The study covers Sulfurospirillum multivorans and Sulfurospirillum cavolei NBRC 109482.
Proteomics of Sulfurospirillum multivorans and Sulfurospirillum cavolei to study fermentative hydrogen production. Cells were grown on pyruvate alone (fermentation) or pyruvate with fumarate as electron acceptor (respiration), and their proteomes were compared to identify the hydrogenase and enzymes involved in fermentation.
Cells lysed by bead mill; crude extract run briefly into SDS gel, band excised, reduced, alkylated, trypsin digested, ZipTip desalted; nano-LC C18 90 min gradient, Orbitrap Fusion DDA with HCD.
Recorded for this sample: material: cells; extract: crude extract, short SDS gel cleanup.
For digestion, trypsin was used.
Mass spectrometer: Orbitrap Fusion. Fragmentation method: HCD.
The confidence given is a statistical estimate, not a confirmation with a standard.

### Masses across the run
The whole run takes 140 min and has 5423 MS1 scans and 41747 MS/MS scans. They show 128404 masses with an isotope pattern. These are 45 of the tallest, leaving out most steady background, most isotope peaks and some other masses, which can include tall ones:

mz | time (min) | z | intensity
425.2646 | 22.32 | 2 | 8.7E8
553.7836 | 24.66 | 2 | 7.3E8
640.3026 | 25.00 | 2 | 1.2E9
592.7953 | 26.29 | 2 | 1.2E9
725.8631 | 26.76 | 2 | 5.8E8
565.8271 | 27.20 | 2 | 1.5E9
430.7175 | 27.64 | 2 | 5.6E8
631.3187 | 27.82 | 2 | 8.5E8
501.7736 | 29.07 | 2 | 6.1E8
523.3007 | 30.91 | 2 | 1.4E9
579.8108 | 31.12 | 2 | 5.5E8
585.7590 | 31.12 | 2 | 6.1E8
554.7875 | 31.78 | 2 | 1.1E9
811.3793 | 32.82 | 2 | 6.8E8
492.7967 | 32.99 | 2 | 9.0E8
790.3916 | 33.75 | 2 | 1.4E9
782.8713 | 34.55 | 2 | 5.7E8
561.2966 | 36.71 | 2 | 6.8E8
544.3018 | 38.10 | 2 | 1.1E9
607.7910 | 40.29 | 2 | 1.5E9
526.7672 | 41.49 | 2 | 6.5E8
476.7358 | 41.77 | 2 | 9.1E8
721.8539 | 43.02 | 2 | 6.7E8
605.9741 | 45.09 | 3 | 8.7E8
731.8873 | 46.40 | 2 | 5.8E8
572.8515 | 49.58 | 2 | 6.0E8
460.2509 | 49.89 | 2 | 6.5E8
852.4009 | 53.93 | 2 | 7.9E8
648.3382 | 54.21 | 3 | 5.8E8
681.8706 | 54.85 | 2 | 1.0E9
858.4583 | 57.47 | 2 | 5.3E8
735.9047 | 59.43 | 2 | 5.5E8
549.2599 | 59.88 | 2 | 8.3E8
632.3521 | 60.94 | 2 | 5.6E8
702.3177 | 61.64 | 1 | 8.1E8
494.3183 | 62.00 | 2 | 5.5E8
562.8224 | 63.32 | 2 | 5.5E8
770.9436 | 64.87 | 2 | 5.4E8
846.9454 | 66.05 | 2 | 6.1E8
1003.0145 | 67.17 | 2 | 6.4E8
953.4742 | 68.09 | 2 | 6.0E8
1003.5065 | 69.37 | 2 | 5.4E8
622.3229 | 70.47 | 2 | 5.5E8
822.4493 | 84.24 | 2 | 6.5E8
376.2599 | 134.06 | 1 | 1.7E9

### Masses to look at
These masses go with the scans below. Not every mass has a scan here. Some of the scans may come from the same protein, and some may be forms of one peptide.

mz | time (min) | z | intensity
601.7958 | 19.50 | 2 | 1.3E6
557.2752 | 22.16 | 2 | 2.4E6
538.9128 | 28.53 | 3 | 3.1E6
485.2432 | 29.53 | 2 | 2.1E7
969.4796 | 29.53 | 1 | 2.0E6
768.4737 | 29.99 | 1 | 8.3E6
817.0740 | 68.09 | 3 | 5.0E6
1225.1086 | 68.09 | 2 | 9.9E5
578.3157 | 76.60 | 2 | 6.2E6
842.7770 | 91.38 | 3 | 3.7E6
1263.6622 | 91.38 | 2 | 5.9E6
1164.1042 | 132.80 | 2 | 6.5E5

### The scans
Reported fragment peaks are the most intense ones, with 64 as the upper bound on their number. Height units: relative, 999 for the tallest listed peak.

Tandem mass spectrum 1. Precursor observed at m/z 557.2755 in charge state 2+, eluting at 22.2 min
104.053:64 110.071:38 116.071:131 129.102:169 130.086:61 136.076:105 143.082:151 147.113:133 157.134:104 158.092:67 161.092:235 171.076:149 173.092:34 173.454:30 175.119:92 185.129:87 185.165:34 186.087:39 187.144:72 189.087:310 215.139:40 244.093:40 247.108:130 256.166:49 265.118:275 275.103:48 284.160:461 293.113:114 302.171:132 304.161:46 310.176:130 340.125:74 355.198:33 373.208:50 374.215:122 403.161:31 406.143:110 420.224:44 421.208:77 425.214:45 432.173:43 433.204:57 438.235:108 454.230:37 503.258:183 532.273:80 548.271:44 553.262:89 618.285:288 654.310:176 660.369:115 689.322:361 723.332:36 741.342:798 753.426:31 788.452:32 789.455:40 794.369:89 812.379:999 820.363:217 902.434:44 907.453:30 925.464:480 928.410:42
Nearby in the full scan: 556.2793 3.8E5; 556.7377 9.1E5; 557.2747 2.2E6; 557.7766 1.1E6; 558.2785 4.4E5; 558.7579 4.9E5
Candidate sequences:
- STLASTDQYK 99%
Source protein: ATP-binding protein (SMUL_0422, A0AA86DX80)
Explained peaks: 147.113 -> y(1), 310.176 -> y(2), 438.235 -> y(3), 553.262 -> y(4), 654.310 -> y(5), 741.342 -> y(6), 812.379 -> y(7), 925.464 -> y(8), 189.087 -> b(2), 302.171 -> b(3), 373.208 -> b(4), 129.102 -> y(1)-H2O, 130.086 -> y(1)-NH3, 420.224 -> y(3)-H2O, 421.208 -> y(3)-NH3, 723.332 -> y(6)-H2O, 794.369 -> y(7)-H2O, 907.453 -> y(8)-H2O, 454.230 -> y(8)-H2O(2+), 171.076 -> b(2)-H2O, 284.160 -> b(3)-H2O, 355.198 -> b(4)-H2O, 161.092 -> a(2), 548.271 -> prec-H2O(2+), 157.134 -> internal-LA-CO, 185.129 -> internal-LA, 187.144 -> internal-TL-CO, 215.139 -> internal-TL, 244.093 -> internal-DQ, 432.173 -> internal-STDQ, 136.076 -> Imm-Y
Likely interfering peptide: EYMADEGAAR, charge 2, m/z 556.74; its peaks: 175.119 -> y(1), 293.113 -> b(2), 374.215 -> y(4), 503.258 -> y(5), 618.285 -> y(6), 689.322 -> y(7), 820.363 -> y(8)

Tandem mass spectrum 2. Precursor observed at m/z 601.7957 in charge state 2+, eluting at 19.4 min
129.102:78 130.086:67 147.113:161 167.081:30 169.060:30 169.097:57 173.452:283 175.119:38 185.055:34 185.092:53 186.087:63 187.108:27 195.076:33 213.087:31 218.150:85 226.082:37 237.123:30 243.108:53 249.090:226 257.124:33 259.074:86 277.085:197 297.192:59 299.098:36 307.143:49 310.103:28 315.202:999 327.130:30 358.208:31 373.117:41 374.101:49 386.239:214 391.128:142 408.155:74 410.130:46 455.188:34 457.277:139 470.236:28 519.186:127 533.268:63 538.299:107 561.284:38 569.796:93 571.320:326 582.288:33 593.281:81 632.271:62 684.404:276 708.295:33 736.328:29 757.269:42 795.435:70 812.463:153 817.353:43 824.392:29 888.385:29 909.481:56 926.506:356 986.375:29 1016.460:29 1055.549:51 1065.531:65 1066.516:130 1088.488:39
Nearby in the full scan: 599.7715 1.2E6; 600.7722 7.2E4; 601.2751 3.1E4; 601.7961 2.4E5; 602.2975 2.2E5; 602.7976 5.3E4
Candidate sequences:
- M[Oxidation]ENQINAAPAK 99%
Source protein: ATP-binding protein (SMUL_0422, A0AA86DX80)
Explained peaks: 147.113 -> y(1), 218.150 -> y(2), 315.202 -> y(3), 386.239 -> y(4), 457.277 -> y(5), 571.320 -> y(6), 684.404 -> y(7), 812.463 -> y(8), 926.506 -> y(9), 1055.549 -> y(10), 277.085 -> b(2), 391.128 -> b(3), 519.186 -> b(4), 632.271 -> b(5), 817.353 -> b(7), 888.385 -> b(8), 129.102 -> y(1)-H2O, 130.086 -> y(1)-NH3, 297.192 -> y(3)-H2O, 795.435 -> y(8)-NH3, 909.481 -> y(9)-NH3, 213.087 -> b(2)-CH4SO, 259.074 -> b(2)-H2O, 327.130 -> b(3)-CH4SO, 373.117 -> b(3)-H2O, 374.101 -> b(3)-NH3, 455.188 -> b(4)-CH4SO, 824.392 -> b(8)-CH4SO, 249.090 -> a(2), 569.796 -> prec-CH4SO(2+), 593.281 -> prec-NH3(2+), 169.097 -> internal-AP, 186.087 -> internal-NA, 243.108 -> internal-NQ, 257.124 -> internal-NAA, 470.236 -> internal-NQIN

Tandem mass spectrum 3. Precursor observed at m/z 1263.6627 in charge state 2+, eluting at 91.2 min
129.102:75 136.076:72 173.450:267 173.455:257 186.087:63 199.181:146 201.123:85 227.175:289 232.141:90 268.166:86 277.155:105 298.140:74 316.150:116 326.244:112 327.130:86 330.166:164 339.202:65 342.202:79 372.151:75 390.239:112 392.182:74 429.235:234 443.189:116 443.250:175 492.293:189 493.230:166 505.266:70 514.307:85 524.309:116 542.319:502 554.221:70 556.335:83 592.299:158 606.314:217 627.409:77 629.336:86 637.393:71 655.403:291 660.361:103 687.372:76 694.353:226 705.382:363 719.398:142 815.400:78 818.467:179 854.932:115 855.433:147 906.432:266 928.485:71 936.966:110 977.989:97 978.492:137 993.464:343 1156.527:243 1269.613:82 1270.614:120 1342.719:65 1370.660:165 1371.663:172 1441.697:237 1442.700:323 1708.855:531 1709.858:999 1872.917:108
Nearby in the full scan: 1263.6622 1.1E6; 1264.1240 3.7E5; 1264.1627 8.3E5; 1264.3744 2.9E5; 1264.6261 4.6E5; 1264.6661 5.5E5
Candidate sequences:
- IIVTDLYPGIATLYSPDSDFLGR 99%
Source protein: ATP-binding protein (SMUL_0422, A0AA86DX80)
Explained peaks: 232.141 -> y(2), 492.293 -> y(4), 694.353 -> y(6), 906.432 -> y(8), 993.464 -> y(9), 1156.527 -> y(10), 1269.613 -> y(11), 1370.660 -> y(12), 1441.697 -> y(13), 1708.855 -> y(16), 854.932 -> y(16)(2+), 227.175 -> b(2), 326.244 -> b(3), 542.319 -> b(5), 655.403 -> b(6), 818.467 -> b(7), 524.309 -> b(5)-H2O, 637.393 -> b(6)-H2O, 199.181 -> a(2), 627.409 -> a(6), 268.166 -> internal-PGI, 298.140 -> internal-VTD-H2O, 316.150 -> internal-VTD, 330.166 -> internal-TDL, 339.202 -> internal-PGIA, 392.182 -> internal-DLY, 429.235 -> internal-IVTD, 493.230 -> internal-TDLY, 136.076 -> Imm-Y, 855.433 -> y(16)(2+) M+1, 1270.614 -> y(11) M+1, 1371.663 -> y(12) M+1, 1442.700 -> y(13) M+1, 1709.858 -> y(16) M+1

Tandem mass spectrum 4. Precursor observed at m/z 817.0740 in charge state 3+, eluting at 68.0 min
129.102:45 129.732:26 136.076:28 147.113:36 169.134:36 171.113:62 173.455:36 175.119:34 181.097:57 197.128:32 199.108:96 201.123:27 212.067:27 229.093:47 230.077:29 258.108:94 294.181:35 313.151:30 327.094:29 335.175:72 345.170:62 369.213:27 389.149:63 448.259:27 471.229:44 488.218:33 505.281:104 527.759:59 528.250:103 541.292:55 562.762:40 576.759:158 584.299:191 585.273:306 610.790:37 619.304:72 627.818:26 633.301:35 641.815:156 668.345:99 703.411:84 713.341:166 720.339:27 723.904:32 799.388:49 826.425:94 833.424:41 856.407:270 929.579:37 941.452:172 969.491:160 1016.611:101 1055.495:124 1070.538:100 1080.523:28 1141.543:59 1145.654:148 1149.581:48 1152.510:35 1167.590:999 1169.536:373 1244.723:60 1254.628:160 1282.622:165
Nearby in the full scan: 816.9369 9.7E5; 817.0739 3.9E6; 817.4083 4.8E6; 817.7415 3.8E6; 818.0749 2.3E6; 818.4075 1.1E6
Candidate sequences:
- MGRPVGDLDNNIPTIGMYGIGMK 99%
Source protein: ATP-binding protein (SMUL_0422, A0AA86DX80)
Explained peaks: 147.113 -> y(1), 335.175 -> y(3), 448.259 -> y(4), 505.281 -> y(5), 668.345 -> y(6), 799.388 -> y(7), 856.407 -> y(8), 969.491 -> y(9), 1070.538 -> y(10), 1167.590 -> y(11), 584.299 -> y(11)(2+), 345.170 -> b(3), 541.292 -> b(5), 713.341 -> b(7), 826.425 -> b(8), 941.452 -> b(9), 471.229 -> b(9)(2+), 1055.495 -> b(10), 528.250 -> b(10)(2+), 1169.536 -> b(11), 585.273 -> b(11)(2+), 1282.622 -> b(12), 641.815 -> b(12)(2+), 129.102 -> y(1)-H2O, 1149.581 -> y(11)-H2O, 1152.510 -> b(11)-NH3, 576.759 -> b(11)-NH3(2+), 633.301 -> b(12)-NH3(2+), 1141.543 -> a(11), 1254.628 -> a(12), 169.134 -> internal-PV-CO, 171.113 -> internal-IG, 181.097 -> internal-PT-H2O, 197.128 -> internal-PV, 199.108 -> internal-PT, 229.093 -> internal-NN, 230.077 -> internal-DN, 369.213 -> internal-PTIG, 136.076 -> Imm-Y
Likely interfering peptide: ADAMVESLISEAIKR, charge 2, m/z 816.94; its peaks: 175.119 -> y(1), 258.108 -> b(3), 389.149 -> b(4), 488.218 -> b(5), 703.411 -> y(6), 929.579 -> y(8), 1016.611 -> y(9), 1145.654 -> y(10), 1244.723 -> y(11)

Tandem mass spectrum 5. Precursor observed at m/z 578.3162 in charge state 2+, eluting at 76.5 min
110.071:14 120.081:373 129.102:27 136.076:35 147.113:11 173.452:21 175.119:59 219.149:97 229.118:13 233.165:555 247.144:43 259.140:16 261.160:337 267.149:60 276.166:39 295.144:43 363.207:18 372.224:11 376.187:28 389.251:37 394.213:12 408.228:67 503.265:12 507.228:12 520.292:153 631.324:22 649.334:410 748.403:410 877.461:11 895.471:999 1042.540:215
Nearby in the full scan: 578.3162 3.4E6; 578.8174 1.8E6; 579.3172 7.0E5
Candidate sequences:
- IFFVEMLTR 99%
Source protein: ATP-binding protein (SMUL_0422, A0AA86DX80)
Explained peaks: 175.119 -> y(1), 276.166 -> y(2), 389.251 -> y(3), 520.292 -> y(4), 649.334 -> y(5), 748.403 -> y(6), 895.471 -> y(7), 1042.540 -> y(8), 261.160 -> b(2), 408.228 -> b(3), 259.140 -> y(2)-NH3, 372.224 -> y(3)-NH3, 503.265 -> y(4)-NH3, 631.324 -> y(5)-H2O, 877.461 -> y(7)-H2O, 233.165 -> a(2), 219.149 -> internal-FV-CO, 229.118 -> internal-VE, 247.144 -> internal-FV, 267.149 -> internal-FF-CO, 295.144 -> internal-FF, 376.187 -> internal-FVE, 394.213 -> internal-FFV, 507.228 -> internal-FVEM, 120.081 -> Imm-F

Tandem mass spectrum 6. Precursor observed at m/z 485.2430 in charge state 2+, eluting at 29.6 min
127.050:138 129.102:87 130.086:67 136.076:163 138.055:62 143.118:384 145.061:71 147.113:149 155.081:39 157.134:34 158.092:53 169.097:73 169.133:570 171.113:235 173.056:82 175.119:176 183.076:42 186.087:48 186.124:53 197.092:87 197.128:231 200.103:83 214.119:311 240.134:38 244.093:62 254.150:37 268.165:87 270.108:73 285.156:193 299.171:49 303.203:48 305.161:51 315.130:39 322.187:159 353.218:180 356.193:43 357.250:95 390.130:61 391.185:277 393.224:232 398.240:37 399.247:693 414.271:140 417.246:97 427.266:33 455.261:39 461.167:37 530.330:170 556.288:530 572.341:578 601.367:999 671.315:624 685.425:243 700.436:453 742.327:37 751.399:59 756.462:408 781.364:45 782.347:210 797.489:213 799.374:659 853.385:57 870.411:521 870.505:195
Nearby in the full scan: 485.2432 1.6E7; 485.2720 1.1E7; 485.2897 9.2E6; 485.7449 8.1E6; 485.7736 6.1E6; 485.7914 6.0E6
Candidate sequences:
- VAQDYAFR 99%
Source protein: ATP-binding protein (SMUL_0422, A0AA86DX80)
Explained peaks: 175.119 -> y(1), 322.187 -> y(2), 393.224 -> y(3), 556.288 -> y(4), 671.315 -> y(5), 799.374 -> y(6), 870.411 -> y(7), 171.113 -> b(2), 299.171 -> b(3), 158.092 -> y(1)-NH3, 305.161 -> y(2)-NH3, 781.364 -> y(6)-H2O, 782.347 -> y(6)-NH3, 391.185 -> y(6)-H2O(2+), 853.385 -> y(7)-NH3, 143.118 -> a(2), 315.130 -> internal-AQD, 136.076 -> Imm-Y
Likely interfering peptide: VNAISAGPIK, charge 2, m/z 485.29; its peaks: 147.113 -> y(1), 214.119 -> b(2), 285.156 -> b(3), 357.250 -> y(3), 398.240 -> b(4), 414.271 -> y(4), 572.341 -> y(6), 685.425 -> y(7), 756.462 -> y(8), 870.505 -> y(9)

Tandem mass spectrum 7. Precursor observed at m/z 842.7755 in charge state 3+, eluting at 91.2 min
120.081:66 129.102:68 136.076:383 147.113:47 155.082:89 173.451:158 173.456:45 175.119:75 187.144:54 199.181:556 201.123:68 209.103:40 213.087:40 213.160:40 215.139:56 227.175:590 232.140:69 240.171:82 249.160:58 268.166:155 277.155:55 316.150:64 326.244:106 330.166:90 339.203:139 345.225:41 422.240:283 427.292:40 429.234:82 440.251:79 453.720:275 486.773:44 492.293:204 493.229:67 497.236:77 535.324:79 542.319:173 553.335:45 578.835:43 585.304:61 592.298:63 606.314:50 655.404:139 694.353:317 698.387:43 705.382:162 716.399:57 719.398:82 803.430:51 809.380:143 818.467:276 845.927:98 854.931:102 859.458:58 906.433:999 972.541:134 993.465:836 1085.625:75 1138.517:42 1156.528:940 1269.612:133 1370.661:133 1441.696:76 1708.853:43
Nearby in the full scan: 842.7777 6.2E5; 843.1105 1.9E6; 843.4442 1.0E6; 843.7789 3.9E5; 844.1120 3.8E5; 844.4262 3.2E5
Same neutral mass as scan 3, in a different charge state and at about the same time. Recurring here: scan 3's y(8), y(9), y(10), y(11), y(12), y(13), y(16) and y(16)(2+).
Candidate sequences:
- IIVTDLYPGIATLYSPDSDFLGR 99%
Source protein: ATP-binding protein (SMUL_0422, A0AA86DX80)
Explained peaks: 175.119 -> y(1), 232.140 -> y(2), 345.225 -> y(3), 492.293 -> y(4), 694.353 -> y(6), 809.380 -> y(7), 906.433 -> y(8), 453.720 -> y(8)(2+), 993.465 -> y(9), 497.236 -> y(9)(2+), 1156.528 -> y(10), 1269.612 -> y(11), 1370.661 -> y(12), 1441.696 -> y(13), 1708.853 -> y(16), 854.931 -> y(16)(2+), 227.175 -> b(2), 326.244 -> b(3), 427.292 -> b(4), 542.319 -> b(5), 655.404 -> b(6), 818.467 -> b(7), 972.541 -> b(9), 1085.625 -> b(10), 1138.517 -> y(10)-H2O, 845.927 -> y(16)-H2O(2+), 199.181 -> a(2), 155.082 -> internal-PG, 187.144 -> internal-TL-CO, 201.123 -> internal-VT, 213.087 -> internal-PD, 213.160 -> internal-IV, 215.139 -> internal-TL, 249.160 -> internal-LY-CO, 268.166 -> internal-PGI, 277.155 -> internal-LY, 316.150 -> internal-VTD, 330.166 -> internal-TDL, 339.203 -> internal-PGIA, 429.234 -> internal-IVTD, 440.251 -> internal-PGIAT, 493.229 -> internal-TDLY, 553.335 -> internal-PGIATL, 120.081 -> Imm-F, 136.076 -> Imm-Y

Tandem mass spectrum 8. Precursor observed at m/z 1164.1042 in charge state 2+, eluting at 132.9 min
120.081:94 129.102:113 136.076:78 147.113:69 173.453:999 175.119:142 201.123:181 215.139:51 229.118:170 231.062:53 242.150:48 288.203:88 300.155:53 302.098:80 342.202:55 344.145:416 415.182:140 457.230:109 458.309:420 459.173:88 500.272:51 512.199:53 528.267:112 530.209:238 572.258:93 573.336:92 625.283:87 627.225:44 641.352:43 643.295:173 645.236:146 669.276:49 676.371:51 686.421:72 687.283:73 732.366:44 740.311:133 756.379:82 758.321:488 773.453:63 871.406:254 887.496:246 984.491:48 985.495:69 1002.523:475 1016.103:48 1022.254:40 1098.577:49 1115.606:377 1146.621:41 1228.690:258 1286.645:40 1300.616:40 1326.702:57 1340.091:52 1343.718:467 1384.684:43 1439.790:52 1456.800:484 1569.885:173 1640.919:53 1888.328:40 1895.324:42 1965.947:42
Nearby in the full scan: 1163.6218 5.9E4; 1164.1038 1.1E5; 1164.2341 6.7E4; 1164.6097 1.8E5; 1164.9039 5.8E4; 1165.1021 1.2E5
Candidate sequences:
- DIDLDDAILDLLDNSLDGLLR 99%
Source protein: ATP-binding protein (SMUL_0422, A0AA86DX80)
Explained peaks: 175.119 -> y(1), 288.203 -> y(2), 458.309 -> y(4), 573.336 -> y(5), 686.421 -> y(6), 773.453 -> y(7), 887.496 -> y(8), 1002.523 -> y(9), 1115.606 -> y(10), 1228.690 -> y(11), 1343.718 -> y(12), 1456.800 -> y(13), 1569.885 -> y(14), 1640.919 -> y(15), 229.118 -> b(2), 344.145 -> b(3), 457.230 -> b(4), 572.258 -> b(5), 687.283 -> b(6), 758.321 -> b(7), 871.406 -> b(8), 984.491 -> b(9), 985.495 -> y(9)-NH3, 1098.577 -> y(10)-NH3, 1326.702 -> y(12)-NH3, 669.276 -> b(6)-H2O, 740.311 -> b(7)-H2O, 201.123 -> a(2), 231.062 -> internal-DD, 300.155 -> internal-DAI, 302.098 -> internal-DDA, 342.202 -> internal-IDL, 415.182 -> internal-LDDA, 459.173 -> internal-DLDD

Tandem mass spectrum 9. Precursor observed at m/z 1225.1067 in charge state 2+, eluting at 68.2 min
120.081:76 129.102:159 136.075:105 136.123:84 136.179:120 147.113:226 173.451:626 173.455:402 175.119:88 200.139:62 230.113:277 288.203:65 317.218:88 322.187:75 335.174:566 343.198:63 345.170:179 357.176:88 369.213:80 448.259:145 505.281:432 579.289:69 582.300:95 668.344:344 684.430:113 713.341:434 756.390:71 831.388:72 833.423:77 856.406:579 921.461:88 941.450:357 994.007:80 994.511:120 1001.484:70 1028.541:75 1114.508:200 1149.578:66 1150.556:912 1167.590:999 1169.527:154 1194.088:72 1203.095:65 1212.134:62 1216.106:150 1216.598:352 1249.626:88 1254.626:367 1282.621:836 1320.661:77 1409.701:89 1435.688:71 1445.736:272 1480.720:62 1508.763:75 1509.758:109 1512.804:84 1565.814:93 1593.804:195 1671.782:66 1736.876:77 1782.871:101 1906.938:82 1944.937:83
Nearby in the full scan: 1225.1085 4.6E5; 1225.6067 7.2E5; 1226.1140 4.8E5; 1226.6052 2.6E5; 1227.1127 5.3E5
Same neutral mass as scan 4, in a different charge state and at about the same time. The peaks in common include scan 4's b(12), y(1), y(3), y(4), y(5), y(6), y(8) and y(11).
Candidate sequences:
- MGRPVGDLDNNIPTIGMYGIGMK 99%
Source protein: ATP-binding protein (SMUL_0422, A0AA86DX80)
Explained peaks: 147.113 -> y(1), 335.174 -> y(3), 448.259 -> y(4), 505.281 -> y(5), 668.344 -> y(6), 856.406 -> y(8), 1167.590 -> y(11), 1508.763 -> y(14), 1736.876 -> y(16), 345.170 -> b(3), 713.341 -> b(7), 941.450 -> b(9), 1169.527 -> b(11), 1282.621 -> b(12), 1480.720 -> b(14), 1593.804 -> b(15), 1944.937 -> b(18), 1001.484 -> b(19)(2+), 129.102 -> y(1)-H2O, 1149.578 -> y(11)-H2O, 1150.556 -> y(11)-NH3, 1254.626 -> a(12), 1565.814 -> a(15), 1216.106 -> prec-H2O(2+), 1216.598 -> prec-NH3(2+), 369.213 -> internal-PTIG, 136.075 -> Imm-Y, 1509.758 -> y(14) M+1

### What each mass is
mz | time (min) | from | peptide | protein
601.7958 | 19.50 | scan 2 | M[Oxidation]ENQINAAPAK | ATP-binding protein (A0AA86DX80)
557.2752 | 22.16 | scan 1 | STLASTDQYK | ATP-binding protein (A0AA86DX80)
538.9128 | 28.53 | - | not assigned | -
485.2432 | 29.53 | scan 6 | VAQDYAFR | ATP-binding protein (A0AA86DX80)
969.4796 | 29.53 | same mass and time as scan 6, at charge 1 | VAQDYAFR | ATP-binding protein (A0AA86DX80)
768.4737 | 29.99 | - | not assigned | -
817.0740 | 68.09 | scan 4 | MGRPVGDLDNNIPTIGMYGIGMK | ATP-binding protein (A0AA86DX80)
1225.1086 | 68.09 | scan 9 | MGRPVGDLDNNIPTIGMYGIGMK | ATP-binding protein (A0AA86DX80)
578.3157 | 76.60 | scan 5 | IFFVEMLTR | ATP-binding protein (A0AA86DX80)
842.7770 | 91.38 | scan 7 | IIVTDLYPGIATLYSPDSDFLGR | ATP-binding protein (A0AA86DX80)
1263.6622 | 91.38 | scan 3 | IIVTDLYPGIATLYSPDSDFLGR | ATP-binding protein (A0AA86DX80)
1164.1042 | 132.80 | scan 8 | DIDLDDAILDLLDNSLDGLLR | ATP-binding protein (A0AA86DX80)

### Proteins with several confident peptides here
- Scans 1, 2, 3, 4, 5, 6, 7, 8 and 9: 7 peptides of ATP-binding protein (SMUL_0422, A0AA86DX80). These scans cover residues 1-51, 77-107 and 164-186 of its 468 residues.